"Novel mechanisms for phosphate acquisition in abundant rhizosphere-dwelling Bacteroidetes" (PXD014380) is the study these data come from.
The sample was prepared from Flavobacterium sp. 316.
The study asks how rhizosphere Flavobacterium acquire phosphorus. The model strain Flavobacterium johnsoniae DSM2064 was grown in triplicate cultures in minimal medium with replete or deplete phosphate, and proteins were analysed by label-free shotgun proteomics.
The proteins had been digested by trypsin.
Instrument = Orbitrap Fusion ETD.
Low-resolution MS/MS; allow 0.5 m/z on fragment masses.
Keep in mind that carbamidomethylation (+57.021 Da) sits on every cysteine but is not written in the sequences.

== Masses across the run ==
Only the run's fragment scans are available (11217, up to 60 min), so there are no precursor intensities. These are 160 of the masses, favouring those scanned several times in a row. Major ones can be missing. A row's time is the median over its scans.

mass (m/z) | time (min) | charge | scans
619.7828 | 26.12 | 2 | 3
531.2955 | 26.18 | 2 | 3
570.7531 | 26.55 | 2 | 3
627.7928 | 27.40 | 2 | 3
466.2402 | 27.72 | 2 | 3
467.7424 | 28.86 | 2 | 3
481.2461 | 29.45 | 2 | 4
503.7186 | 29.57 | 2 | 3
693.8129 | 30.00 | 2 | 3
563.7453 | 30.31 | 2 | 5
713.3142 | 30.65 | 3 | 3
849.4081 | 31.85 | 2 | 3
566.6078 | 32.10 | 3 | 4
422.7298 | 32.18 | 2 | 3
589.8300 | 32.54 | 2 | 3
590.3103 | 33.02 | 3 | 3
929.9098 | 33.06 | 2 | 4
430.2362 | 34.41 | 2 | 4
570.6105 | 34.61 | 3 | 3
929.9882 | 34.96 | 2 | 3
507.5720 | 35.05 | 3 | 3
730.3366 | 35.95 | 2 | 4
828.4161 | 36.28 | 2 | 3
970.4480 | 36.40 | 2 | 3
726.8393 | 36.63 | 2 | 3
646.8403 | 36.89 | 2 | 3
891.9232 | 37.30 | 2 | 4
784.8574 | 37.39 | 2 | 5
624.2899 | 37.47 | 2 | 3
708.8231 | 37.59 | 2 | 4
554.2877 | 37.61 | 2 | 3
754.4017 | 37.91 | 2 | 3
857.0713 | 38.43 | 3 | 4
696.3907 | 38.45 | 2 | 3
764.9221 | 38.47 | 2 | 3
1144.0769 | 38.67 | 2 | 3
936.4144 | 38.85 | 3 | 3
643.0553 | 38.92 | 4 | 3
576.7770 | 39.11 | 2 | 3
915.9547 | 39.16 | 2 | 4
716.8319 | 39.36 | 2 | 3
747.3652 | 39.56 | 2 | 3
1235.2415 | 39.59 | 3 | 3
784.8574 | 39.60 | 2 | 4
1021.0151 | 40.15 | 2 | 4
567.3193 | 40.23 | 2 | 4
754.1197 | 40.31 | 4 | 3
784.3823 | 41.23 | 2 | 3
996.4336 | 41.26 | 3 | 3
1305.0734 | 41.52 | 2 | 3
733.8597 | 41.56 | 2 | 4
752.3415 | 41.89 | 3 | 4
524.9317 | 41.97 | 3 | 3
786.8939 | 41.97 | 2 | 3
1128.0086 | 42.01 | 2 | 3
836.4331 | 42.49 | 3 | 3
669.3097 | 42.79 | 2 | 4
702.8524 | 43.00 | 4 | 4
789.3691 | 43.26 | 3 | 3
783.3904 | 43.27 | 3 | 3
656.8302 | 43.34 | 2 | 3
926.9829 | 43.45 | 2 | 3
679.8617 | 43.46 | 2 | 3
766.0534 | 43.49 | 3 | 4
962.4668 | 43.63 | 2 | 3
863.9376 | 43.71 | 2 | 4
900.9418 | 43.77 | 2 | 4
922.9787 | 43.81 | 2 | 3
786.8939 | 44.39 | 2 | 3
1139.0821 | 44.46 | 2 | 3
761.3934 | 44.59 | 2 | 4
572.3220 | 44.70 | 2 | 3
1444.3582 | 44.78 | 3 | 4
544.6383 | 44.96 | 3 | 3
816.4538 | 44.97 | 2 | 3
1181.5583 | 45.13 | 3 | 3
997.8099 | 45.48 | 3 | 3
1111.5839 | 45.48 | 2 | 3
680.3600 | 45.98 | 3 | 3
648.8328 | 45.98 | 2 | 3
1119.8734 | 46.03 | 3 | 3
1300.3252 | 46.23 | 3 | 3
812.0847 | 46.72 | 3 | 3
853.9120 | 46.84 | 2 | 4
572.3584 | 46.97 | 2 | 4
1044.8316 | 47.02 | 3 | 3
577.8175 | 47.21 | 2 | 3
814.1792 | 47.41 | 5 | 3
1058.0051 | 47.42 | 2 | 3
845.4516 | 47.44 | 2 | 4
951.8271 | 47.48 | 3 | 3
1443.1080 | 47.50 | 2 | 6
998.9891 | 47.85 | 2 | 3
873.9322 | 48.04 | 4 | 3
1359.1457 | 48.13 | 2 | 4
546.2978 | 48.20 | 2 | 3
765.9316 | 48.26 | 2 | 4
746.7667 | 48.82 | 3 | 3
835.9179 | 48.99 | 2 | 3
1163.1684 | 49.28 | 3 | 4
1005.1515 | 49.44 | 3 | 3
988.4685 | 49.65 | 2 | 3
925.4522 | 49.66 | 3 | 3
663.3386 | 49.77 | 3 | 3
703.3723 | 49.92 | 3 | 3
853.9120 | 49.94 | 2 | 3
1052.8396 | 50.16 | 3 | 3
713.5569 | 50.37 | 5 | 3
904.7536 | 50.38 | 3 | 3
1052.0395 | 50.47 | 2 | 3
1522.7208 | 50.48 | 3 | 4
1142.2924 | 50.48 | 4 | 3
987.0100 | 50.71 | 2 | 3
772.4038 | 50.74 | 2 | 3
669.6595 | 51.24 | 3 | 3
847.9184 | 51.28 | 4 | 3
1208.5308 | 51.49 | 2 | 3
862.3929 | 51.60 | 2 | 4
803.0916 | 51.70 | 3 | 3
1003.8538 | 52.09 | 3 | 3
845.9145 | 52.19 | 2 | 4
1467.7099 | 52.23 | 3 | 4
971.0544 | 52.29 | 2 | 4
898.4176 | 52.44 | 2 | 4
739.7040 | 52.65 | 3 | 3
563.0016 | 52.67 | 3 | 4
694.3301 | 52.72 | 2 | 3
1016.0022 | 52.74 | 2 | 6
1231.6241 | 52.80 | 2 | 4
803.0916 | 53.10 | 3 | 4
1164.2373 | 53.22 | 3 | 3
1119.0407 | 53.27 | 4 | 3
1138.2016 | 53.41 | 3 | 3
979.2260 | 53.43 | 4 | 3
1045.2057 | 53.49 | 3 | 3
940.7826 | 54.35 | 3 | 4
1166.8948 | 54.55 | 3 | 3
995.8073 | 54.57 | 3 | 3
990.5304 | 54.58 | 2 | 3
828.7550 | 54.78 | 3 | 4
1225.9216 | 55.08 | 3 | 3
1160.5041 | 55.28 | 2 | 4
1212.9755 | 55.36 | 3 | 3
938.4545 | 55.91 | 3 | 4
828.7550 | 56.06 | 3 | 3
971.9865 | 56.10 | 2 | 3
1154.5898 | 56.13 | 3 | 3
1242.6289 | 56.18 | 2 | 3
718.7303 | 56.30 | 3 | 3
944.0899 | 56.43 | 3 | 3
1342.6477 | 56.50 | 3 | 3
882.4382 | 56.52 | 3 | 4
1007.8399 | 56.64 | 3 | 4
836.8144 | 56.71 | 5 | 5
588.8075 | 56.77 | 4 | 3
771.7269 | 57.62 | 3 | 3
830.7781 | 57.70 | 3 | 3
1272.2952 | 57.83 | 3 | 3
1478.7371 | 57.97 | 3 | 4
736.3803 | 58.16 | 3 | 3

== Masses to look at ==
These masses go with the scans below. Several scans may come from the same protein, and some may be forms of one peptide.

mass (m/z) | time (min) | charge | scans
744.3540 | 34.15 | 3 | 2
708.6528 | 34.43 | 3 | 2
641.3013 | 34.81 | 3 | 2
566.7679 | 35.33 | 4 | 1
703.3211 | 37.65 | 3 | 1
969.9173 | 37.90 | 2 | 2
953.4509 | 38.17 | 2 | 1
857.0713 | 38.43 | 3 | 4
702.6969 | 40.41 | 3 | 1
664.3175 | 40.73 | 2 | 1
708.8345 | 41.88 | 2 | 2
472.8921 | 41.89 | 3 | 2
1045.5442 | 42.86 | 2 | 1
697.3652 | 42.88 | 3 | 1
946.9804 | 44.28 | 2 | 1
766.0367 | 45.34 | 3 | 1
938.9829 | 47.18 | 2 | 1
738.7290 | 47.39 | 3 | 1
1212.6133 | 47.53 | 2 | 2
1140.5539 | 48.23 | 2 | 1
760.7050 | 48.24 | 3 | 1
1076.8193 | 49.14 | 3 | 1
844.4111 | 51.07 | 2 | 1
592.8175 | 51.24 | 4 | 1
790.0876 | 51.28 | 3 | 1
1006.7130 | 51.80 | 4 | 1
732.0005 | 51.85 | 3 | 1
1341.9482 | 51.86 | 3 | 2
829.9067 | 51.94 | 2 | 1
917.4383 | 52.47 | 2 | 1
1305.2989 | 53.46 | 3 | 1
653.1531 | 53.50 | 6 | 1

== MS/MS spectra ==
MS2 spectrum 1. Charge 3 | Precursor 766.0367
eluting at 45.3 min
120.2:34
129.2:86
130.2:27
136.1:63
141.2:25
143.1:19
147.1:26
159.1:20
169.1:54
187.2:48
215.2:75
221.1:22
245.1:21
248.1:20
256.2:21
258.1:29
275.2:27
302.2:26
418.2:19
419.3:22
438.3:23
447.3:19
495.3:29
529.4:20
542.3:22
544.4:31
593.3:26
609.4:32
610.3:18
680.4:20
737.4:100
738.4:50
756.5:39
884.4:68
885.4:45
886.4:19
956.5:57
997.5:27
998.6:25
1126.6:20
Proposed sequence: VDSYKYPM[Oxidation]GLELFGANGYQK
Reliability: very high, 99%
Ions assigned:
120.2:34 imm F
129.2:86 y1-H2O
130.2:27 ?
136.1:63 imm Y
141.2:25 ?
143.1:19 ?
147.1:26 y1
159.1:20 ?
169.1:54 ?
187.2:48 a2
215.2:75 b2
221.1:22 ?
245.1:21 ?
248.1:20 y4++
256.2:21 ?
258.1:29 y2-NH3
275.2:27 y2
302.2:26 b3
418.2:19 ?
419.3:22 ?
438.3:23 y3
447.3:19 b4-H2O
495.3:29 y4
529.4:20 b9++
542.3:22 ?
544.4:31 ?
593.3:26 b5
609.4:32 y5
610.3:18 ?
680.4:20 y6
737.4:100 y7
738.4:50 y7 M+1
756.5:39 b6
884.4:68 y8
885.4:45 y8 M+1
886.4:19 ?
956.5:57 ?
997.5:27 y9
998.6:25 ?
1126.6:20 y10

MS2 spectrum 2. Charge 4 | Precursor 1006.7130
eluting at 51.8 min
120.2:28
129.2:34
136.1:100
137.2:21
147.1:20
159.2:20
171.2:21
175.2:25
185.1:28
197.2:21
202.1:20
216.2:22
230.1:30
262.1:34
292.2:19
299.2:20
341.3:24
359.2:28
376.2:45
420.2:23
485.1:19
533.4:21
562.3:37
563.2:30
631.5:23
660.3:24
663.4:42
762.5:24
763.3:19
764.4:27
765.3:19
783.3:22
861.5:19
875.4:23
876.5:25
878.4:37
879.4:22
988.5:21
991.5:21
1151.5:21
Proposed sequence: ITQGYQAILYQDDNFGGASTVINSDNSCLNTTWNDK
Reliability: high, 90%
Ions assigned:
120.2:28 imm F
129.2:34 y1-H2O
136.1:100 imm Y
137.2:21 ?
147.1:20 y1
159.2:20 imm W
171.2:21 ?
175.2:25 ?
185.1:28 ?
197.2:21 b2-H2O
202.1:20 ?
216.2:22 ?
230.1:30 ?
262.1:34 y2
292.2:19 ?
299.2:20 ?
341.3:24 ?
359.2:28 y3-NH3
376.2:45 y3
420.2:23 ?
485.1:19 ?
533.4:21 ?
562.3:37 y4
563.2:30 ?
631.5:23 ?
660.3:24 ?
663.4:42 y5
762.5:24 b7
763.3:19 ?
764.4:27 y6
765.3:19 ?
783.3:22 ?
861.5:19 y7-NH3
875.4:23 b8
876.5:25 ?
878.4:37 y7
879.4:22 y7 M+1
988.5:21 b9
991.5:21 y8
1151.5:21 y9

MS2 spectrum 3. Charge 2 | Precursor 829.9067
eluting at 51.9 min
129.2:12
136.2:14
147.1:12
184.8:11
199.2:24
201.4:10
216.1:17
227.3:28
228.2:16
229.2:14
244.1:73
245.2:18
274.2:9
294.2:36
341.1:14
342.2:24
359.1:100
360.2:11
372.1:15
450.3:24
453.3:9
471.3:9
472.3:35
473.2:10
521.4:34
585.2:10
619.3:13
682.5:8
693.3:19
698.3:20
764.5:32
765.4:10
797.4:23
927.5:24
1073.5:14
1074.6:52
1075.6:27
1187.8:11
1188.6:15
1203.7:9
Proposed sequence: NEDLIFYAGDAGVFK
Reliability: very high, 99%
Ions assigned:
129.2:12 y1-H2O
136.2:14 imm Y
147.1:12 y1
184.8:11 ?
199.2:24 ?
201.4:10 ?
216.1:17 a2
227.3:28 ?
228.2:16 ?
229.2:14 ?
244.1:73 b2
245.2:18 ?
274.2:9 ?
294.2:36 y2
341.1:14 b3-H2O
342.2:24 b3-NH3
359.1:100 b3
360.2:11 b3 M+1
372.1:15 ?
450.3:24 y4
453.3:9 ?
471.3:9 ?
472.3:35 b4
473.2:10 b4 M+1
521.4:34 y5
585.2:10 b5
619.3:13 y6-NH3
682.5:8 ?
693.3:19 y7
698.3:20 ?
764.5:32 y8
765.4:10 y8 M+1
797.4:23 ?
927.5:24 y9
1073.5:14 ?
1074.6:52 y10
1075.6:27 y10 M+1
1187.8:11 y11
1188.6:15 ?
1203.7:9 ?

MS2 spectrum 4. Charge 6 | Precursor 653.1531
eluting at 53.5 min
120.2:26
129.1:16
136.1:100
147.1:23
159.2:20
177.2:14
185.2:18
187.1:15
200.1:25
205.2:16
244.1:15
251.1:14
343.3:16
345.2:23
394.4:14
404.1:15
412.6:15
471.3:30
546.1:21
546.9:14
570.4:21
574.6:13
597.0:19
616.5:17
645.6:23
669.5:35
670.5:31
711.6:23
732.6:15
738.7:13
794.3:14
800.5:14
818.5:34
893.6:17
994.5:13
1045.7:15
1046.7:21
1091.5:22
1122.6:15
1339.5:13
Proposed sequence: FWHLPGINIDNLAYGFAYDDVADQSPSLHSPQPTK
Reliability: high, 90%
Ions assigned:
120.2:26 ?
129.1:16 y1-H2O
136.1:100 imm Y
147.1:23 y1
159.2:20 imm W
177.2:14 ?
185.2:18 ?
187.1:15 ?
200.1:25 ?
205.2:16 ?
244.1:15 ?
251.1:14 ?
343.3:16 ?
345.2:23 y3
394.4:14 ?
404.1:15 ?
412.6:15 ?
471.3:30 b3
546.1:21 ?
546.9:14 ?
570.4:21 y5
574.6:13 ?
597.0:19 ?
616.5:17 ?
645.6:23 ?
669.5:35 ?
670.5:31 ?
711.6:23 ?
732.6:15 ?
738.7:13 ?
794.3:14 y7
800.5:14 ?
818.5:34 ?
893.6:17 ?
994.5:13 y9
1045.7:15 ?
1046.7:21 ?
1091.5:22 y10
1122.6:15 ?
1339.5:13 ?

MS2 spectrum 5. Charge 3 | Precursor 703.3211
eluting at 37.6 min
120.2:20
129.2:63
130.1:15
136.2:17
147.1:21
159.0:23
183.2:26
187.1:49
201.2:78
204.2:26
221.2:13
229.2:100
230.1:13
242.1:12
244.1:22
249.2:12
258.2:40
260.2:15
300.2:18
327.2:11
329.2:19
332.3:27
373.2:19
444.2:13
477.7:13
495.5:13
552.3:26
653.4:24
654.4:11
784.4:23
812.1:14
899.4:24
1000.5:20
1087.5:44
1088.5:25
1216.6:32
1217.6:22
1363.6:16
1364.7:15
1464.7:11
Proposed sequence: not identified

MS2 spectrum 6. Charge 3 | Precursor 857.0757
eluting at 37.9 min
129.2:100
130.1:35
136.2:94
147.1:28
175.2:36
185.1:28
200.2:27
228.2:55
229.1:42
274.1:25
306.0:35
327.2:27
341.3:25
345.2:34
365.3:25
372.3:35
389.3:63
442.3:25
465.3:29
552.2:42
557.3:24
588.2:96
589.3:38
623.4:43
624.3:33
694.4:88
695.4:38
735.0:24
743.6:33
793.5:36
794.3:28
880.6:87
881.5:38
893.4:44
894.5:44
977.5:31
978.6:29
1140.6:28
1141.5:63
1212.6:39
Proposed sequence: INNNTIDGGGSTSSSNGISVAAYGNAK
Reliability: high, 90%
Ions assigned:
129.2:100 y1-H2O
130.1:35 ?
136.2:94 imm Y
147.1:28 y1
175.2:36 ?
185.1:28 ?
200.2:27 a2 or y2-H2O
228.2:55 b2
229.1:42 ?
274.1:25 ?
306.0:35 ?
327.2:27 ?
341.3:25 ?
345.2:34 ?
365.3:25 ?
372.3:35 y4-NH3
389.3:63 y4
442.3:25 ?
465.3:29 ?
552.2:42 y5
557.3:24 b5
588.2:96 ?
589.3:38 ?
623.4:43 y6
624.3:33 ?
694.4:88 y7
695.4:38 y7 M+1
735.0:24 ?
743.6:33 ?
793.5:36 y8
794.3:28 ?
880.6:87 y9
881.5:38 y9 M+1
893.4:44 ?
894.5:44 ?
977.5:31 ?
978.6:29 ?
1140.6:28 ?
1141.5:63 ?
1212.6:39 ?

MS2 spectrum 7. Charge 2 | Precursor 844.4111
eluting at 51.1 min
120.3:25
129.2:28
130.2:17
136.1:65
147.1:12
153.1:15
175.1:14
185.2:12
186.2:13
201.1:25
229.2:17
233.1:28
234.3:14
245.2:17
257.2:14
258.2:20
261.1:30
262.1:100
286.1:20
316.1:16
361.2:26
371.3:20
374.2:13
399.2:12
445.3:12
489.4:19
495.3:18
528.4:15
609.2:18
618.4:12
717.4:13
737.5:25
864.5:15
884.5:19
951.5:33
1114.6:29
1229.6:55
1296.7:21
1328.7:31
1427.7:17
Against scan 1, this peptide measures about 608.28 Da lighter. Shared peaks include that scan's y1, y4, y5, y7 and y8.
Proposed sequence: YPMGLELFGANGYQK
Reliability: very high, 99%
Ions assigned:
120.3:25 imm F
129.2:28 y1-H2O
130.2:17 ?
136.1:65 ?
147.1:12 y1
153.1:15 ?
175.1:14 ?
185.2:12 ?
186.2:13 ?
201.1:25 ?
229.2:17 ?
233.1:28 a2
234.3:14 ?
245.2:17 ?
257.2:14 y2-H2O
258.2:20 y2-NH3
261.1:30 b2
262.1:100 ?
286.1:20 ?
316.1:16 ?
361.2:26 ?
371.3:20 ?
374.2:13 b3-H2O
399.2:12 ?
445.3:12 ?
489.4:19 ?
495.3:18 y4
528.4:15 ?
609.2:18 y5
618.4:12 ?
717.4:13 ?
737.5:25 y7
864.5:15 ?
884.5:19 y8
951.5:33 b8
1114.6:29 ?
1229.6:55 ?
1296.7:21 y12
1328.7:31 ?
1427.7:17 y13

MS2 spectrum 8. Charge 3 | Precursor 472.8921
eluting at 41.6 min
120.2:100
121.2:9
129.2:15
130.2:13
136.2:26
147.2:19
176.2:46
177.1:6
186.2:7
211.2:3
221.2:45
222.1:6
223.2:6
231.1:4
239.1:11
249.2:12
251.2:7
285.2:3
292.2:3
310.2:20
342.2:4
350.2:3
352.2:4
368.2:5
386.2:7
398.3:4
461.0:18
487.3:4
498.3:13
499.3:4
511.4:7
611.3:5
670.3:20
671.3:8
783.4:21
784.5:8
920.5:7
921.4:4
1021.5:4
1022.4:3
Proposed sequence: FTFTHLGDGMYK
Reliability: very high, 99%
Ions assigned:
120.2:100 imm F
121.2:9 ?
129.2:15 y1-H2O
130.2:13 ?
136.2:26 imm Y
147.2:19 y1
176.2:46 ?
177.1:6 ?
186.2:7 ?
211.2:3 ?
221.2:45 a2
222.1:6 ?
223.2:6 ?
231.1:4 b2-H2O
239.1:11 ?
249.2:12 b2
251.2:7 ?
285.2:3 ?
292.2:3 y2-H2O
310.2:20 y2
342.2:4 ?
350.2:3 ?
352.2:4 ?
368.2:5 a3
386.2:7 ?
398.3:4 ?
461.0:18 y8++
487.3:4 ?
498.3:13 y4
499.3:4 y4 M+1
511.4:7 y9++
611.3:5 ?
670.3:20 y6
671.3:8 y6 M+1
783.4:21 y7
784.5:8 y7 M+1
920.5:7 y8
921.4:4 y8 M+1
1021.5:4 y9
1022.4:3 ?

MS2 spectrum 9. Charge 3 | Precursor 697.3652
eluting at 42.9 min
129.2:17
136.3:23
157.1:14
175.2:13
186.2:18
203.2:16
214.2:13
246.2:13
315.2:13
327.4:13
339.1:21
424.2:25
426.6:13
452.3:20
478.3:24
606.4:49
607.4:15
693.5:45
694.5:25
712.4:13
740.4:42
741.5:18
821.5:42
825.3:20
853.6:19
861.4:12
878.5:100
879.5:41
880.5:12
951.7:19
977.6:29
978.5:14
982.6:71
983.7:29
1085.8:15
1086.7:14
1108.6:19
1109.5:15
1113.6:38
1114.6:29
Proposed sequence: GRVIGEQLEMVGQSGAFVGR
Reliability: very high, 99%
Ions assigned:
129.2:17 ?
136.3:23 ?
157.1:14 b3++ or y1-H2O
175.2:13 y1
186.2:18 a2
203.2:16 ?
214.2:13 b2 or y2-H2O
246.2:13 ?
315.2:13 ?
327.4:13 ?
339.1:21 ?
424.2:25 ?
426.6:13 ?
452.3:20 ?
478.3:24 y4
606.4:49 y6
607.4:15 y6 M+1
693.5:45 y7
694.5:25 y7 M+1
712.4:13 a7
740.4:42 b7
741.5:18 b7 M+1
821.5:42 y8
825.3:20 ?
853.6:19 b8
861.4:12 y9-NH3
878.5:100 y9
879.5:41 y9 M+1
880.5:12 ?
951.7:19 ?
977.6:29 y10
978.5:14 y10 M+1
982.6:71 b9
983.7:29 b9 M+1
1085.8:15 ?
1086.7:14 ?
1108.6:19 y11
1109.5:15 y11 M+1
1113.6:38 b10
1114.6:29 b10 M+1

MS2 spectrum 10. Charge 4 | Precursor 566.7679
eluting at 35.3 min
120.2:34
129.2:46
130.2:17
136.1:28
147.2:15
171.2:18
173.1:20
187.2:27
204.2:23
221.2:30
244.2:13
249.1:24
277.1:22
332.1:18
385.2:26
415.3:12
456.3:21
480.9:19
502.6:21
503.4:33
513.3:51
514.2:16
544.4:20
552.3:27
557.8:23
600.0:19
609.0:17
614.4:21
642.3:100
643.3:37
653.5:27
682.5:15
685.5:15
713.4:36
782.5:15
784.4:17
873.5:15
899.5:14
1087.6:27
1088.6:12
Proposed sequence: unidentified

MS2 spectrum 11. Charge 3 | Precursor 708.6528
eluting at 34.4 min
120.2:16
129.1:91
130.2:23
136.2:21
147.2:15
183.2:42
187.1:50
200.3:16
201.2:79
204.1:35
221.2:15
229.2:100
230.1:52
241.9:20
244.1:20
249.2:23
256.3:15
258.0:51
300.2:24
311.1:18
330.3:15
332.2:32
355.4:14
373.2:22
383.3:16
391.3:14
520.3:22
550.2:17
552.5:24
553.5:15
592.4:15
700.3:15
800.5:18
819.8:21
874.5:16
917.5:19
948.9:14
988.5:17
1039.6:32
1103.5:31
Proposed sequence: unidentified

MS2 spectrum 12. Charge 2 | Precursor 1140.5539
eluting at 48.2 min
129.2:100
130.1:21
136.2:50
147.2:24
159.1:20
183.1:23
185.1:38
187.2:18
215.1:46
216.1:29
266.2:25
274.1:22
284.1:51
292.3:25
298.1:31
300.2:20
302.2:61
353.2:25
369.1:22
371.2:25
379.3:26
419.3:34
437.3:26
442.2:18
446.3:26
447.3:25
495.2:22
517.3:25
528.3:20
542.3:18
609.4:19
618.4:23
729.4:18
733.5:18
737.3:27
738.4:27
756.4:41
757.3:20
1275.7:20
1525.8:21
Against scan 1, the neutral mass is about 16.00 Da lighter. Shared peaks include that scan's b2, b3, b6, y1, y4, y5 and y7.
Proposed sequence: VDSYKYPMGLELFGANGYQK
Reliability: high, 90%
Ions assigned:
129.2:100 y1-H2O
130.1:21 ?
136.2:50 imm Y
147.2:24 y1
159.1:20 ?
183.1:23 ?
185.1:38 ?
187.2:18 a2
215.1:46 b2
216.1:29 ?
266.2:25 ?
274.1:22 a3
284.1:51 b3-H2O
292.3:25 ?
298.1:31 ?
300.2:20 ?
302.2:61 b3
353.2:25 ?
369.1:22 ?
371.2:25 ?
379.3:26 ?
419.3:34 ?
437.3:26 a4
442.2:18 ?
446.3:26 ?
447.3:25 ?
495.2:22 y4
517.3:25 ?
528.3:20 ?
542.3:18 ?
609.4:19 y5
618.4:23 ?
729.4:18 ?
733.5:18 ?
737.3:27 y7
738.4:27 b6-H2O
756.4:41 b6
757.3:20 b6 M+1
1275.7:20 ?
1525.8:21 b13-H2O

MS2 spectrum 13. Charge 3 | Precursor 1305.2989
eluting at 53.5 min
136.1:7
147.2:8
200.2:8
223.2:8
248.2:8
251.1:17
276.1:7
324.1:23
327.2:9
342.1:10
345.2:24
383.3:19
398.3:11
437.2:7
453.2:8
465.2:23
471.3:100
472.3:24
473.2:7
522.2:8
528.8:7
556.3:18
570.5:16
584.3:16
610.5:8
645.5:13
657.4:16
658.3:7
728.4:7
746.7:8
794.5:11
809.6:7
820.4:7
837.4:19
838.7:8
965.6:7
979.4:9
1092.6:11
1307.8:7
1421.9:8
Same neutral mass as scan 4, in a different charge state and at about the same time. Recurring here: that scan's b3, y1, y3, y5 and y7.
Proposed sequence: FWHLPGINIDNLAYGFAYDDVADQSPSLHSPQPTK
Reliability: high, 90%
Ions assigned:
136.1:7 imm Y
147.2:8 y1
200.2:8 ?
223.2:8 ?
248.2:8 y2
251.1:17 ?
276.1:7 ?
324.1:23 ?
327.2:9 y3-H2O
342.1:10 ?
345.2:24 y3
383.3:19 ?
398.3:11 ?
437.2:7 ?
453.2:8 b3-H2O
465.2:23 ?
471.3:100 b3
472.3:24 b3 M+1
473.2:7 ?
522.2:8 ?
528.8:7 ?
556.3:18 a4
570.5:16 y5
584.3:16 b4
610.5:8 ?
645.5:13 ?
657.4:16 y6
658.3:7 y6 M+1
728.4:7 ?
746.7:8 ?
794.5:11 y7
809.6:7 ?
820.4:7 ?
837.4:19 ?
838.7:8 ?
965.6:7 ?
979.4:9 ?
1092.6:11 ?
1307.8:7 b11
1421.9:8 y13

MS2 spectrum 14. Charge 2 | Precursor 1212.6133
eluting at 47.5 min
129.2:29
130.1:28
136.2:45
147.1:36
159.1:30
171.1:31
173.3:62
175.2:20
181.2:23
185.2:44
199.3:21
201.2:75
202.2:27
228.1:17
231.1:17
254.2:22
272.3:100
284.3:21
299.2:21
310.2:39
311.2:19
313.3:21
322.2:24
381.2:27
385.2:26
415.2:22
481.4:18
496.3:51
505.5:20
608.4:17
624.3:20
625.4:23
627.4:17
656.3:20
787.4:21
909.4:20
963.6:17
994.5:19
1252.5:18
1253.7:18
Proposed sequence: TVALNSGILTSDHSGAIYQWYK
Reliability: high, 90%
Ions assigned:
129.2:29 y1-H2O
130.1:28 ?
136.2:45 imm Y
147.1:36 y1
159.1:30 imm W
171.1:31 ?
173.3:62 a2
175.2:20 ?
181.2:23 ?
185.2:44 ?
199.3:21 ?
201.2:75 b2
202.2:27 ?
228.1:17 ?
231.1:17 ?
254.2:22 b3-H2O
272.3:100 b3
284.3:21 ?
299.2:21 ?
310.2:39 y2
311.2:19 ?
313.3:21 ?
322.2:24 ?
381.2:27 ?
385.2:26 b4
415.2:22 ?
481.4:18 b5-H2O
496.3:51 y3
505.5:20 ?
608.4:17 ?
624.3:20 y4
625.4:23 b7-H2O
627.4:17 ?
656.3:20 ?
787.4:21 y5
909.4:20 ?
963.6:17 y17++
994.5:19 ?
1252.5:18 y10
1253.7:18 ?

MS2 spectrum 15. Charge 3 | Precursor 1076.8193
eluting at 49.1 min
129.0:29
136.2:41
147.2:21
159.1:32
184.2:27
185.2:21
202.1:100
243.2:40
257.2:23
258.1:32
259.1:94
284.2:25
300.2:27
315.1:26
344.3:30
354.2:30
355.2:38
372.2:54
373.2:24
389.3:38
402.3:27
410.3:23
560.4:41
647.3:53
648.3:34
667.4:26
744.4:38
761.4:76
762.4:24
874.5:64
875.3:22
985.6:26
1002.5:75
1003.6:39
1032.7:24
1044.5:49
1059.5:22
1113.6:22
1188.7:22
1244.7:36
Proposed sequence: NSGLYMDVWNSSMSNGAGINQGALNSGNNQK
Reliability: high, 90%
Ions assigned:
129.0:29 y1-H2O
136.2:41 imm Y
147.2:21 y1
159.1:32 imm W
184.2:27 b2-H2O
185.2:21 ?
202.1:100 b2
243.2:40 ?
257.2:23 y2-H2O
258.1:32 ?
259.1:94 b3
284.2:25 ?
300.2:27 ?
315.1:26 ?
344.3:30 ?
354.2:30 b4-H2O
355.2:38 b4-NH3
372.2:54 b4
373.2:24 ?
389.3:38 y3
402.3:27 ?
410.3:23 ?
560.4:41 y5
647.3:53 y6
648.3:34 ?
667.4:26 ?
744.4:38 y7-NH3
761.4:76 y7
762.4:24 y7 M+1
874.5:64 y8
875.3:22 y8 M+1
985.6:26 y10-NH3
1002.5:75 y10
1003.6:39 y10 M+1
1032.7:24 ?
1044.5:49 ?
1059.5:22 ?
1113.6:22 y11-NH3
1188.7:22 ?
1244.7:36 y12

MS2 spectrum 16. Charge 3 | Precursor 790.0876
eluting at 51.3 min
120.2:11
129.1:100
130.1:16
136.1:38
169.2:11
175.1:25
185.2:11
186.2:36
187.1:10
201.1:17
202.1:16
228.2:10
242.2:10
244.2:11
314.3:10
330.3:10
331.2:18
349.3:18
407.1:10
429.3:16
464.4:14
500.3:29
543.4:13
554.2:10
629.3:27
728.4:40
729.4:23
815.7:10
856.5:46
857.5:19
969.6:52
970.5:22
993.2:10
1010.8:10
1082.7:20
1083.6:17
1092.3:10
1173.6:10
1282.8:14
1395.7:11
Proposed sequence: GKYDQFYALSLILKVEGMHR
Reliability: very high, 99%
Ions assigned:
120.2:11 imm F
129.1:100 ?
130.1:16 ?
136.1:38 imm Y
169.2:11 b2-NH3
175.1:25 y1
185.2:11 ?
186.2:36 b2
187.1:10 ?
201.1:17 ?
202.1:16 ?
228.2:10 ?
242.2:10 ?
244.2:11 ?
314.3:10 ?
330.3:10 ?
331.2:18 b3-H2O
349.3:18 b3
407.1:10 ?
429.3:16 ?
464.4:14 b4
500.3:29 y4
543.4:13 ?
554.2:10 ?
629.3:27 y5
728.4:40 y6
729.4:23 y6 M+1
815.7:10 y14++
856.5:46 y7
857.5:19 y7 M+1
969.6:52 y8
970.5:22 y8 M+1
993.2:10 ?
1010.8:10 y17++
1082.7:20 y9
1083.6:17 y9 M+1
1092.3:10 y18++
1173.6:10 b10
1282.8:14 y11
1395.7:11 ?

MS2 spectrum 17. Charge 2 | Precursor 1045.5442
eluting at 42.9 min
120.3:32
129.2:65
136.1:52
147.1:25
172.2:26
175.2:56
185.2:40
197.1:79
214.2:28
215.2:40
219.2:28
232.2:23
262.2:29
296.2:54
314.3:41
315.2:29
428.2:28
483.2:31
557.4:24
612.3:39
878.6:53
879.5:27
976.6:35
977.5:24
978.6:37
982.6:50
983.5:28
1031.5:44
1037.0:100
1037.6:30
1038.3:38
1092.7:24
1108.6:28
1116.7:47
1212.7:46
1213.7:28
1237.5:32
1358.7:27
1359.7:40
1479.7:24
The same neutral mass as scan 9, in a different charge state and at about the same time. The peaks in common include scan 9's b9, y1, y9 and y11.
Proposed sequence: GRVIGEQLEMVGQSGAFVGR
Reliability: high, 90%
Ions assigned:
120.3:32 imm F
129.2:65 ?
136.1:52 ?
147.1:25 ?
172.2:26 ?
175.2:56 y1
185.2:40 ?
197.1:79 b2-NH3
214.2:28 b2
215.2:40 y2-NH3
219.2:28 ?
232.2:23 y2
262.2:29 ?
296.2:54 b3-NH3
314.3:41 ?
315.2:29 ?
428.2:28 ?
483.2:31 b5
557.4:24 b10++
612.3:39 b6
878.6:53 y9
879.5:27 y9 M+1
976.6:35 ?
977.5:24 ?
978.6:37 ?
982.6:50 b9
983.5:28 b9 M+1
1031.5:44 ?
1037.0:100 prec-H2O++
1037.6:30 ?
1038.3:38 ?
1092.7:24 ?
1108.6:28 y11
1116.7:47 ?
1212.7:46 b11
1213.7:28 b11 M+1
1237.5:32 y12
1358.7:27 ?
1359.7:40 ?
1479.7:24 ?

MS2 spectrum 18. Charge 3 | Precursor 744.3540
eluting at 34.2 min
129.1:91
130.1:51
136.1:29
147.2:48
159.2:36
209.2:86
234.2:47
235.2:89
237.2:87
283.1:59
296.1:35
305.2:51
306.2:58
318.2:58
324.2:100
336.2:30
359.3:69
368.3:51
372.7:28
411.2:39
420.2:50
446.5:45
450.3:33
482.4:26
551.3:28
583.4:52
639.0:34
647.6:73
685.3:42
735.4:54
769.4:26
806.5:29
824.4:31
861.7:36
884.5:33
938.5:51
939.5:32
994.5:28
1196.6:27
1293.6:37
Proposed sequence: HVVNTTTANPGQQNWYDASK
Reliability: very high, 99%
Ions assigned:
129.1:91 y1-H2O
130.1:51 ?
136.1:29 imm Y
147.2:48 y1
159.2:36 imm W
209.2:86 a2
234.2:47 y2
235.2:89 ?
237.2:87 b2
283.1:59 ?
296.1:35 ?
305.2:51 y3
306.2:58 ?
318.2:58 b3-H2O
324.2:100 ?
336.2:30 b3
359.3:69 ?
368.3:51 ?
372.7:28 ?
411.2:39 ?
420.2:50 y4
446.5:45 ?
450.3:33 b4
482.4:26 ?
551.3:28 b5
583.4:52 y5
639.0:34 ?
647.6:73 y11++
685.3:42 ?
735.4:54 b7-H2O
769.4:26 y6
806.5:29 b8-H2O
824.4:31 b8
861.7:36 ?
884.5:33 ?
938.5:51 b9
939.5:32 b9 M+1
994.5:28 y8-NH3
1196.6:27 y10
1293.6:37 y11

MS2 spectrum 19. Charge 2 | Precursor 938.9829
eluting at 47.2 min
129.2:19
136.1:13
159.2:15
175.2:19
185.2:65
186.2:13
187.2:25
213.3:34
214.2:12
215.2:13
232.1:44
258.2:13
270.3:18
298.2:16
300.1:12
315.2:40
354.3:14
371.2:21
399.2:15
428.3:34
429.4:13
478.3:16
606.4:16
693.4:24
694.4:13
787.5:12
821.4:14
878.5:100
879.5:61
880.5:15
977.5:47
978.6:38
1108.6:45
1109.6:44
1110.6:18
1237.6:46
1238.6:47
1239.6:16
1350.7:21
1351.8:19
Against scan 9, this peptide measures about 213.12 Da lighter. Recurring here: that scan's y1, y4, y6, y7, y8, y9, y10 and y11.
Proposed sequence: VIGEQLEMVGQSGAFVGR
Reliability: very high, 99%
Ions assigned:
129.2:19 ?
136.1:13 ?
159.2:15 ?
175.2:19 y1
185.2:65 a2
186.2:13 ?
187.2:25 ?
213.3:34 b2
214.2:12 ?
215.2:13 y2-NH3
232.1:44 y2
258.2:13 ?
270.3:18 b3
298.2:16 ?
300.1:12 ?
315.2:40 ?
354.3:14 ?
371.2:21 a4
399.2:15 b4
428.3:34 ?
429.4:13 ?
478.3:16 y4
606.4:16 y6
693.4:24 y7
694.4:13 y7 M+1
787.5:12 ?
821.4:14 y8
878.5:100 y9
879.5:61 y9 M+1
880.5:15 ?
977.5:47 y10
978.6:38 ?
1108.6:45 y11
1109.6:44 ?
1110.6:18 ?
1237.6:46 y12
1238.6:47 ?
1239.6:16 ?
1350.7:21 y13
1351.8:19 y13 M+1

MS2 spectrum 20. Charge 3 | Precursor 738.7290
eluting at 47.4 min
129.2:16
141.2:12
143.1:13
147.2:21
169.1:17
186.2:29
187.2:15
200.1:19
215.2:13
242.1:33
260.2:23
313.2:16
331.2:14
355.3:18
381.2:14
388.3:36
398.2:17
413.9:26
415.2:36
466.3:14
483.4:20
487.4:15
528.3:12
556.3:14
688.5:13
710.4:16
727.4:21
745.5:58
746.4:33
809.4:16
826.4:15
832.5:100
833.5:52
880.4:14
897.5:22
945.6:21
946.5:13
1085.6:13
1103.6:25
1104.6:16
Proposed sequence: ANNDIQAVALTGTLSGSNVGALK
Reliability: very high, 99%
Ions assigned:
129.2:16 y1-H2O
141.2:12 ?
143.1:13 ?
147.2:21 y1
169.1:17 b2-NH3
186.2:29 b2
187.2:15 ?
200.1:19 ?
215.2:13 ?
242.1:33 y2-H2O
260.2:23 y2
313.2:16 y3-H2O
331.2:14 y3
355.3:18 ?
381.2:14 ?
388.3:36 y4
398.2:17 b4-NH3
413.9:26 b8++
415.2:36 b4
466.3:14 ?
483.4:20 ?
487.4:15 y5
528.3:12 b5
556.3:14 b11++
688.5:13 y7
710.4:16 b7-NH3
727.4:21 b7
745.5:58 y8
746.4:33 y8 M+1
809.4:16 b8-NH3
826.4:15 b8
832.5:100 y9
833.5:52 y9 M+1
880.4:14 b9-NH3
897.5:22 b9
945.6:21 y10
946.5:13 y10 M+1
1085.6:13 y12-H2O
1103.6:25 y12
1104.6:16 y12 M+1

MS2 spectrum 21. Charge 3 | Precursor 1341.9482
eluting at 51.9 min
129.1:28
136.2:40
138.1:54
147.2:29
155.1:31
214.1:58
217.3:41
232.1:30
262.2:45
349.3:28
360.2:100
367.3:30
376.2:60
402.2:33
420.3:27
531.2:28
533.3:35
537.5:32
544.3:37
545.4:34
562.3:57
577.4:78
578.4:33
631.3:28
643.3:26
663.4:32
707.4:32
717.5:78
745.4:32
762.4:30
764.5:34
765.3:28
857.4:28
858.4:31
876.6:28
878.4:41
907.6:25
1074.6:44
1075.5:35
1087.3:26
The same neutral mass as scan 2, at another charge and at about the same time. The peaks in common include scan 2's b7, y1, y2, y3, y4, y5, y6 and y7.
Proposed sequence: ITQGYQAILYQDDNFGGASTVINSDNSCLNTTWNDK
Reliability: low, 60%
Ions assigned:
129.1:28 y1-H2O
136.2:40 imm Y
138.1:54 ?
147.2:29 y1
155.1:31 ?
214.1:58 ?
217.3:41 ?
232.1:30 ?
262.2:45 y2
349.3:28 ?
360.2:100 ?
367.3:30 ?
376.2:60 y3
402.2:33 ?
420.3:27 ?
531.2:28 ?
533.3:35 ?
537.5:32 ?
544.3:37 ?
545.4:34 ?
562.3:57 y4
577.4:78 ?
578.4:33 ?
631.3:28 ?
643.3:26 ?
663.4:32 y5
707.4:32 ?
717.5:78 ?
745.4:32 b7-NH3
762.4:30 b7
764.5:34 y6
765.3:28 ?
857.4:28 b8-H2O
858.4:31 b8-NH3
876.6:28 ?
878.4:41 y7
907.6:25 ?
1074.6:44 ?
1075.5:35 ?
1087.3:26 ?

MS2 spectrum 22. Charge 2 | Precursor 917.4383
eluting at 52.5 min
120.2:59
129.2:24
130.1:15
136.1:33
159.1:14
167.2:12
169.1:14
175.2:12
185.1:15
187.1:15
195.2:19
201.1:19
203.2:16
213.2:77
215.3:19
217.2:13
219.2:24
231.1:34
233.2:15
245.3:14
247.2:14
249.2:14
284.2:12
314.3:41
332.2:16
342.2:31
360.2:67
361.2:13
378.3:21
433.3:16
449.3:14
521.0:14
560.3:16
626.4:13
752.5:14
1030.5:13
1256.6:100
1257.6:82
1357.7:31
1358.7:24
Proposed sequence: ETFVTPEDYRYPFLG
Reliability: very high, 99%
Ions assigned:
120.2:59 imm F
129.2:24 ?
130.1:15 ?
136.1:33 imm Y
159.1:14 ?
167.2:12 ?
169.1:14 ?
175.2:12 ?
185.1:15 ?
187.1:15 ?
195.2:19 ?
201.1:19 ?
203.2:16 a2
213.2:77 b2-H2O
215.3:19 ?
217.2:13 ?
219.2:24 ?
231.1:34 b2
233.2:15 ?
245.3:14 ?
247.2:14 ?
249.2:14 ?
284.2:12 ?
314.3:41 ?
332.2:16 ?
342.2:31 ?
360.2:67 b3-H2O
361.2:13 b3-H2O M+1
378.3:21 b3
433.3:16 y4
449.3:14 a4
521.0:14 ?
560.3:16 b5-H2O
626.4:13 ?
752.5:14 y6
1030.5:13 y8
1256.6:100 y10
1257.6:82 y10 M+1
1357.7:31 y11
1358.7:24 y11 M+1

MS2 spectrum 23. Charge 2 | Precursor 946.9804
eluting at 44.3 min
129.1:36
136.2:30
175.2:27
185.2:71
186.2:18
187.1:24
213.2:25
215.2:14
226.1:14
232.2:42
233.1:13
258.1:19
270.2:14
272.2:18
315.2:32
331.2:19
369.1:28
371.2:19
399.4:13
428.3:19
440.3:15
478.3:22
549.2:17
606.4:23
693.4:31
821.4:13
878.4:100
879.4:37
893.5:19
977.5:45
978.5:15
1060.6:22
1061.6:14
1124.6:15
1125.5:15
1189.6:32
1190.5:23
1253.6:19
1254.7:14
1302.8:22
Against scan 19, the neutral mass is about 16.00 Da heavier. The peaks in common include that scan's y1, y2, y4, y6, y7, y8, y9 and y10. Shifted by that mass: scan 19's y11 to 1124.6, y12 to 1253.6.
Proposed sequence: VIGEQLEM[Oxidation]VGQSGAFVGR
Reliability: very high, 99%
Ions assigned:
129.1:36 ?
136.2:30 ?
175.2:27 y1
185.2:71 a2
186.2:18 ?
187.1:24 ?
213.2:25 b2
215.2:14 ?
226.1:14 ?
232.2:42 y2
233.1:13 ?
258.1:19 ?
270.2:14 b3
272.2:18 ?
315.2:32 ?
331.2:19 y3
369.1:28 ?
371.2:19 a4
399.4:13 b4
428.3:19 ?
440.3:15 ?
478.3:22 y4
549.2:17 ?
606.4:23 y6
693.4:31 y7
821.4:13 y8
878.4:100 y9
879.4:37 y9 M+1
893.5:19 ?
977.5:45 y10
978.5:15 y10 M+1
1060.6:22 ?
1061.6:14 ?
1124.6:15 y11
1125.5:15 ?
1189.6:32 ?
1190.5:23 ?
1253.6:19 y12
1254.7:14 y12 M+1
1302.8:22 ?

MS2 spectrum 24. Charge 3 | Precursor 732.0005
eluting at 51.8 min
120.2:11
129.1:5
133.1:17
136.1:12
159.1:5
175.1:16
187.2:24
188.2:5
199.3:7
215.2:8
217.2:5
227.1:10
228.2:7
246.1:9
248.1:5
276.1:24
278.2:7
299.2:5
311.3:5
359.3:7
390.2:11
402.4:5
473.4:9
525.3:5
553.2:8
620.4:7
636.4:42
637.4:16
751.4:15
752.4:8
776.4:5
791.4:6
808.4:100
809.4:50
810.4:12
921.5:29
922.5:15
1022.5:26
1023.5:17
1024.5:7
Proposed sequence: DCNYTGFSGGLTIGDYNLAR
Reliability: very high, 99%
Ions assigned:
120.2:11 imm F
129.1:5 ?
133.1:17 ?
136.1:12 imm Y
159.1:5 ?
175.1:16 y1
187.2:24 ?
188.2:5 ?
199.3:7 ?
215.2:8 ?
217.2:5 ?
227.1:10 ?
228.2:7 ?
246.1:9 y2
248.1:5 a2
276.1:24 b2
278.2:7 ?
299.2:5 ?
311.3:5 ?
359.3:7 y3
390.2:11 b3
402.4:5 ?
473.4:9 y4
525.3:5 a4
553.2:8 b4
620.4:7 ?
636.4:42 y5
637.4:16 ?
751.4:15 y6
752.4:8 y6 M+1
776.4:5 ?
791.4:6 y7-NH3
808.4:100 y7
809.4:50 y7 M+1
810.4:12 ?
921.5:29 y8
922.5:15 y8 M+1
1022.5:26 y9
1023.5:17 y9 M+1
1024.5:7 ?

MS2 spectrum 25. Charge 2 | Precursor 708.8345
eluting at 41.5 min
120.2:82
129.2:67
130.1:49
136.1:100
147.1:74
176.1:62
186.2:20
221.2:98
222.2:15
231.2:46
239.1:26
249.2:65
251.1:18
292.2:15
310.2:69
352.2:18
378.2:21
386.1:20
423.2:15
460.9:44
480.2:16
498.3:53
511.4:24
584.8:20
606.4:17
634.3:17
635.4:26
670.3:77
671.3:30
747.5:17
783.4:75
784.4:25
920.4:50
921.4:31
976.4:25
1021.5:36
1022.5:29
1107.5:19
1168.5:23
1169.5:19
The same neutral mass as scan 8, in a different charge state and at about the same time. The peaks in common include scan 8's y2, y4, y6, y7, y8, y8++, y9 and y9++.
Proposed sequence: FTFTHLGDGMYK
Reliability: very high, 99%
Ions assigned:
120.2:82 ?
129.2:67 y1-H2O
130.1:49 ?
136.1:100 imm Y
147.1:74 y1
176.1:62 ?
186.2:20 ?
221.2:98 a2
222.2:15 ?
231.2:46 b2-H2O
239.1:26 ?
249.2:65 b2
251.1:18 ?
292.2:15 y2-H2O
310.2:69 y2
352.2:18 ?
378.2:21 b3-H2O
386.1:20 ?
423.2:15 y3-H2O
460.9:44 y8++
480.2:16 y4-H2O or b4-NH3
498.3:53 y4
511.4:24 y9++
584.8:20 y10++
606.4:17 a5
634.3:17 b5
635.4:26 y11++
670.3:77 y6
671.3:30 y6 M+1
747.5:17 b6
783.4:75 y7
784.4:25 y7 M+1
920.4:50 y8
921.4:31 y8 M+1
976.4:25 b9
1021.5:36 y9
1022.5:29 y9 M+1
1107.5:19 b10
1168.5:23 y10
1169.5:19 y10 M+1

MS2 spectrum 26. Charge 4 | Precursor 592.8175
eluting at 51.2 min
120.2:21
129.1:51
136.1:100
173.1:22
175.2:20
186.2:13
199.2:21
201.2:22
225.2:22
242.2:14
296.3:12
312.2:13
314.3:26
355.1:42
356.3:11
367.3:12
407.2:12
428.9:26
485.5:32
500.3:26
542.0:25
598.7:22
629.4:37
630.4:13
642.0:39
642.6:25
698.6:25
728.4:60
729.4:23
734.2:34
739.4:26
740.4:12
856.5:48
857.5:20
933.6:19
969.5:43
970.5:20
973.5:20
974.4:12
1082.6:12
The same neutral mass as scan 16, in a different charge state and at about the same time. Shared peaks include scan 16's b2, y1, y4, y5, y6, y7, y8 and y9.
Proposed sequence: GKYDQFYALSLILKVEGMHR
Reliability: very high, 99%
Ions assigned:
120.2:21 imm F
129.1:51 ?
136.1:100 imm Y
173.1:22 ?
175.2:20 y1
186.2:13 b2
199.2:21 ?
201.2:22 ?
225.2:22 ?
242.2:14 ?
296.3:12 ?
312.2:13 y2
314.3:26 ?
355.1:42 ?
356.3:11 ?
367.3:12 ?
407.2:12 ?
428.9:26 y7++
485.5:32 y8++
500.3:26 y4
542.0:25 y9++ or b14-H2O+++
598.7:22 y10++
629.4:37 y5
630.4:13 y5 M+1
642.0:39 y11++
642.6:25 ?
698.6:25 y12++
728.4:60 y6
729.4:23 y6 M+1
734.2:34 y13++
739.4:26 b6
740.4:12 b6 M+1
856.5:48 y7
857.5:20 y7 M+1
933.6:19 ?
969.5:43 y8
970.5:20 y8 M+1
973.5:20 b8
974.4:12 b8 M+1
1082.6:12 y9

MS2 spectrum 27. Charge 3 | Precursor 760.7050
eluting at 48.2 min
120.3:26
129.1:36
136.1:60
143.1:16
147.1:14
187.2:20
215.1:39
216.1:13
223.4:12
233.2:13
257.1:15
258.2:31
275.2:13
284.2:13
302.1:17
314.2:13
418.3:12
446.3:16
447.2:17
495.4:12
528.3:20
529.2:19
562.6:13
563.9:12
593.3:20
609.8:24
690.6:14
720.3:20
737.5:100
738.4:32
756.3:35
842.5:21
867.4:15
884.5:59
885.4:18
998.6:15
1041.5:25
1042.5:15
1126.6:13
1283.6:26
Same neutral mass as scan 12, in a different charge state and at about the same time. Shared peaks include scan 12's b2, b3, b6, y1, y4 and y7.
Proposed sequence: VDSYKYPMGLELFGANGYQK
Reliability: very high, 99%
Ions assigned:
120.3:26 imm F
129.1:36 y1-H2O
136.1:60 imm Y
143.1:16 ?
147.1:14 y1
187.2:20 a2
215.1:39 b2
216.1:13 ?
223.4:12 ?
233.2:13 b4++
257.1:15 y2-H2O
258.2:31 y2-NH3
275.2:13 y2
284.2:13 b3-H2O
302.1:17 b3
314.2:13 ?
418.3:12 ?
446.3:16 ?
447.2:17 b4-H2O
495.4:12 y4
528.3:20 ?
529.2:19 ?
562.6:13 ?
563.9:12 y10++
593.3:20 b5
609.8:24 ?
690.6:14 ?
720.3:20 y7-NH3
737.5:100 y7
738.4:32 y7 M+1
756.3:35 b6
842.5:21 ?
867.4:15 y8-NH3
884.5:59 y8
885.4:18 y8 M+1
998.6:15 ?
1041.5:25 b9
1042.5:15 b9 M+1
1126.6:13 y10
1283.6:26 b11

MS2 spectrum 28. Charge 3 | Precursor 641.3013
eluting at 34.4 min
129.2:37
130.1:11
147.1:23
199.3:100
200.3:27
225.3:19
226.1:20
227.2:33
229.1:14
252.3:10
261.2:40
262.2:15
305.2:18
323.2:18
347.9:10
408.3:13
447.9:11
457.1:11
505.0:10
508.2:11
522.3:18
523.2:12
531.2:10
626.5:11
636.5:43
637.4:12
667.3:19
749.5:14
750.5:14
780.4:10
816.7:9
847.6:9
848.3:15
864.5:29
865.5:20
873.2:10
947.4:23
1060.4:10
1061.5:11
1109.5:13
Proposed sequence: IIANHSGM[Oxidation]SMDINNFNK
Reliability: low, 55%
Competing matches: IIANHSGMSM[Oxidation]DINNFNK - low, 45%
Ions assigned (top candidate):
129.2:37 y1-H2O
130.1:11 ?
147.1:23 y1
199.3:100 a2
200.3:27 ?
225.3:19 ?
226.1:20 ?
227.2:33 b2
229.1:14 ?
252.3:10 ?
261.2:40 y2
262.2:15 ?
305.2:18 ?
323.2:18 ?
347.9:10 ?
408.3:13 y3
447.9:11 ?
457.1:11 ?
505.0:10 ?
508.2:11 ?
522.3:18 y4
523.2:12 ?
531.2:10 ?
626.5:11 ?
636.5:43 y5 or b6
637.4:12 ?
667.3:19 ?
749.5:14 y6
750.5:14 ?
780.4:10 ?
816.7:9 ?
847.6:9 ?
848.3:15 y15++
864.5:29 y7
865.5:20 y7 M+1
873.2:10 ?
947.4:23 ?
1060.4:10 ?
1061.5:11 ?
1109.5:13 ?

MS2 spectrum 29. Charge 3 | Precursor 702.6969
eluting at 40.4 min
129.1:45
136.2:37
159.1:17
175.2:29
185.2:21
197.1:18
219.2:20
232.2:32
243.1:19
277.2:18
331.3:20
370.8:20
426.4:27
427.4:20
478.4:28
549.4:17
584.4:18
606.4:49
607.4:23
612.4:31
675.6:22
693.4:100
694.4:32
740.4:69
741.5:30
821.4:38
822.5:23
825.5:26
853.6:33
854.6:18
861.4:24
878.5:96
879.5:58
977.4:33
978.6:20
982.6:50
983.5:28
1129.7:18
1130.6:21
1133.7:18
Compared with scan 17, this peptide measures about 16.00 Da heavier. Recurring here: scan 17's b6, b9, y1, y2 and y9.
Proposed sequence: GRVIGEQLEM[Oxidation]VGQSGAFVGR
Reliability: very high, 99%
Ions assigned:
129.1:45 ?
136.2:37 ?
159.1:17 ?
175.2:29 y1
185.2:21 ?
197.1:18 b2-NH3
219.2:20 ?
232.2:32 y2
243.1:19 ?
277.2:18 ?
331.3:20 y3
370.8:20 b7++
426.4:27 b4
427.4:20 ?
478.4:28 y4
549.4:17 y5
584.4:18 a6
606.4:49 y6
607.4:23 y6 M+1
612.4:31 b6
675.6:22 ?
693.4:100 y7
694.4:32 y7 M+1
740.4:69 b7
741.5:30 b7 M+1
821.4:38 y8
822.5:23 y8 M+1
825.5:26 a8
853.6:33 b8
854.6:18 b8 M+1
861.4:24 y9-NH3
878.5:96 y9
879.5:58 y9 M+1
977.4:33 y10
978.6:20 y10 M+1
982.6:50 b9
983.5:28 b9 M+1
1129.7:18 b10
1130.6:21 ?
1133.7:18 ?

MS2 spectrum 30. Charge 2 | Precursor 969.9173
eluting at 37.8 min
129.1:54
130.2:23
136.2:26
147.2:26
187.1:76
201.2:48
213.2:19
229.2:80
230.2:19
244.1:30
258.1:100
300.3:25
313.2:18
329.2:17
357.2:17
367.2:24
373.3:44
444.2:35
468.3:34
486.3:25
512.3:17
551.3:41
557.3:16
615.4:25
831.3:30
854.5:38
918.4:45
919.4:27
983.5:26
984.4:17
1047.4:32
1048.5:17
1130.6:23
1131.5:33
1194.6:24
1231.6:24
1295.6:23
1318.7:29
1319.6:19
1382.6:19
Proposed sequence: none found

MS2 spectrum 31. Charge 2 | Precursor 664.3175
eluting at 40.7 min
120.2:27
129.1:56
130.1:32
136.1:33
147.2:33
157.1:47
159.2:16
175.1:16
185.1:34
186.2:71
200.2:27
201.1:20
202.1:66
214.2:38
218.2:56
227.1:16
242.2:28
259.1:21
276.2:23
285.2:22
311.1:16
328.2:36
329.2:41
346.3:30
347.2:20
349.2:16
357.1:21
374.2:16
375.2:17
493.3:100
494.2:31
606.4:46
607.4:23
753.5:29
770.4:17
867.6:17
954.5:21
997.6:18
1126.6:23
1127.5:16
Proposed sequence: SNGDSNFIFQAK
Reliability: very high, 99%
Ions assigned:
120.2:27 imm F
129.1:56 y1-H2O
130.1:32 ?
136.1:33 ?
147.2:33 y1
157.1:47 ?
159.2:16 ?
175.1:16 ?
185.1:34 b2-NH3
186.2:71 ?
200.2:27 y2-H2O
201.1:20 ?
202.1:66 b2
214.2:38 ?
218.2:56 y2
227.1:16 ?
242.2:28 b3-NH3
259.1:21 b3
276.2:23 ?
285.2:22 ?
311.1:16 ?
328.2:36 y3-H2O
329.2:41 y3-NH3
346.3:30 y3
347.2:20 ?
349.2:16 ?
357.1:21 b4-NH3
374.2:16 b4
375.2:17 ?
493.3:100 y4
494.2:31 y4 M+1
606.4:46 y5
607.4:23 y5 M+1
753.5:29 y6
770.4:17 ?
867.6:17 y7
954.5:21 y8
997.6:18 ?
1126.6:23 y10
1127.5:16 y10 M+1

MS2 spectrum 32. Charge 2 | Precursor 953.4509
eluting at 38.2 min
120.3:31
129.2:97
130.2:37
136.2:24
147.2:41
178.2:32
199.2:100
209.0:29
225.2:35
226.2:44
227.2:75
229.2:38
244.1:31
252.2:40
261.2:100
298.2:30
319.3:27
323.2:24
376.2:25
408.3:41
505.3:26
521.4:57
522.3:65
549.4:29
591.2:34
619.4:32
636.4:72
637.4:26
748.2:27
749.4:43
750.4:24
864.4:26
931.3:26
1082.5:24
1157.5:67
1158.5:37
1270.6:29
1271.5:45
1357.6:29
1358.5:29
Proposed sequence: IIANHSGMSMDINNFNK
Reliability: very high, 99%
Ions assigned:
120.3:31 imm F
129.2:97 ?
130.2:37 ?
136.2:24 ?
147.2:41 y1
178.2:32 ?
199.2:100 a2
209.0:29 b2-H2O
225.2:35 ?
226.2:44 ?
227.2:75 b2
229.2:38 ?
244.1:31 y2-NH3
252.2:40 ?
261.2:100 y2
298.2:30 b3
319.3:27 ?
323.2:24 ?
376.2:25 ?
408.3:41 y3
505.3:26 y4-NH3
521.4:57 ?
522.3:65 y4
549.4:29 b5
591.2:34 ?
619.4:32 b6-NH3
636.4:72 y5 or b6
637.4:26 ?
748.2:27 y13++
749.4:43 y6
750.4:24 y6 M+1
864.4:26 y7
931.3:26 ?
1082.5:24 y9
1157.5:67 b11
1158.5:37 b11 M+1
1270.6:29 y11
1271.5:45 ?
1357.6:29 y12
1358.5:29 y12 M+1

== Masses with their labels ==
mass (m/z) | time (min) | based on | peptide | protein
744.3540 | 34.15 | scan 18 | HVVNTTTANPGQQNWYDASK | Por secretion system C-terminal sorting domain-containing protein (A0ABY0M1U6)
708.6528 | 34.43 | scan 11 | no label | -
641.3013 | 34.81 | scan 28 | IIANHSGM[Oxidation]SMDINNFNK (site uncertain) | Por secretion system C-terminal sorting domain-containing protein (A0ABY0M1U6)
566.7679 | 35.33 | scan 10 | no label | -
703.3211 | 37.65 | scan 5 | no label | -
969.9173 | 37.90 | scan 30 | no label | -
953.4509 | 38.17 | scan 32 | IIANHSGMSMDINNFNK | Por secretion system C-terminal sorting domain-containing protein (A0ABY0M1U6)
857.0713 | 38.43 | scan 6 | INNNTIDGGGSTSSSNGISVAAYGNAK | Secretion system C-terminal sorting domain-containing protein (A0AAC9D255)
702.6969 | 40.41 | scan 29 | GRVIGEQLEM[Oxidation]VGQSGAFVGR | Por secretion system C-terminal sorting domain-containing protein (A0ABY0M1U6)
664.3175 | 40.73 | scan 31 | SNGDSNFIFQAK | Secretion system C-terminal sorting domain-containing protein (A0AAC9D255)
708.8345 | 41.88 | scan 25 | FTFTHLGDGMYK | Por secretion system C-terminal sorting domain-containing protein (A0ABY0M1U6)
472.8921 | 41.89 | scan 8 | FTFTHLGDGMYK | Por secretion system C-terminal sorting domain-containing protein (A0ABY0M1U6)
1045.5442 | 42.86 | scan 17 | GRVIGEQLEMVGQSGAFVGR | Por secretion system C-terminal sorting domain-containing protein (A0ABY0M1U6)
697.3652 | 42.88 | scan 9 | GRVIGEQLEMVGQSGAFVGR | Por secretion system C-terminal sorting domain-containing protein (A0ABY0M1U6)
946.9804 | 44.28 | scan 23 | VIGEQLEM[Oxidation]VGQSGAFVGR | Por secretion system C-terminal sorting domain-containing protein (A0ABY0M1U6)
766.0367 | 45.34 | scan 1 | VDSYKYPM[Oxidation]GLELFGANGYQK | Por secretion system C-terminal sorting domain-containing protein (A0ABY0M1U6)
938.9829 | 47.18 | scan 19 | VIGEQLEMVGQSGAFVGR | Por secretion system C-terminal sorting domain-containing protein (A0ABY0M1U6)
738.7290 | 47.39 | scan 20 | ANNDIQAVALTGTLSGSNVGALK | Secretion system C-terminal sorting domain-containing protein (A0AAC9D255)
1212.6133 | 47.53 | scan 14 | TVALNSGILTSDHSGAIYQWYK | Secretion system C-terminal sorting domain-containing protein (A0AAC9D255)
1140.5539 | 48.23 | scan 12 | VDSYKYPMGLELFGANGYQK | Por secretion system C-terminal sorting domain-containing protein (A0ABY0M1U6)
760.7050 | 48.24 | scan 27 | VDSYKYPMGLELFGANGYQK | Por secretion system C-terminal sorting domain-containing protein (A0ABY0M1U6)
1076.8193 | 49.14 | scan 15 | NSGLYMDVWNSSMSNGAGINQGALNSGNNQK | Por secretion system C-terminal sorting domain-containing protein (A0ABY0M1U6)
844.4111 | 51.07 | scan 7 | YPMGLELFGANGYQK | Por secretion system C-terminal sorting domain-containing protein (A0ABY0M1U6)
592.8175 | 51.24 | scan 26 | GKYDQFYALSLILKVEGMHR | Susd and RagB outer membrane lipoprotein (A0AAC9GIZ0)
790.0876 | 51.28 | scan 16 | GKYDQFYALSLILKVEGMHR | Susd and RagB outer membrane lipoprotein (A0AAC9GIZ0)
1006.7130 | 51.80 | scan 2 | ITQGYQAILYQDDNFGGASTVINSDNSCLNTTWNDK | Por secretion system C-terminal sorting domain-containing protein (A0ABY0M1U6)
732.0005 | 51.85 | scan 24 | DCNYTGFSGGLTIGDYNLAR | Por secretion system C-terminal sorting domain-containing protein (A0ABY0M1U6)
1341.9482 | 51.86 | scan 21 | ITQGYQAILYQDDNFGGASTVINSDNSCLNTTWNDK (uncertain) | Por secretion system C-terminal sorting domain-containing protein (A0ABY0M1U6), if the peptide is right
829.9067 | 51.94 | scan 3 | NEDLIFYAGDAGVFK | Por secretion system C-terminal sorting domain-containing protein (A0ABY0M1U6)
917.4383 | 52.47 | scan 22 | ETFVTPEDYRYPFLG | L-glutamate gamma-semialdehyde dehydrogenase (A0A444W1L1)
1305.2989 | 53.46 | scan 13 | FWHLPGINIDNLAYGFAYDDVADQSPSLHSPQPTK | Por secretion system C-terminal sorting domain-containing protein (A0ABY0M1U6)
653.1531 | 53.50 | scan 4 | FWHLPGINIDNLAYGFAYDDVADQSPSLHSPQPTK | Por secretion system C-terminal sorting domain-containing protein (A0ABY0M1U6)

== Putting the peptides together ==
- Scans 1, 2, 3, 4, 7, 8, 9, 12, 13, 15, 17, 18, 19, 23, 24, 25, 27, 28, 29 and 32: 12 peptides of Por secretion system C-terminal sorting domain-containing protein (SAMN02927916_4105, A0ABY0M1U6, Flavobacterium anhuiense). These scans cover residues 178-197, 263-297, 341-360, 373-407, 435-454, 470-505 and 530-589 of its 882 residues. Scan 21 may belong here too.
- Scans 6, 14, 20 and 31: 4 peptides of Secretion system C-terminal sorting domain-containing protein (BB050_03140, A0AAC9D255, Flavobacterium anhuiense). These scans cover residues 318-340, 558-569, 672-698 and 1511-1532 of its 1658 residues.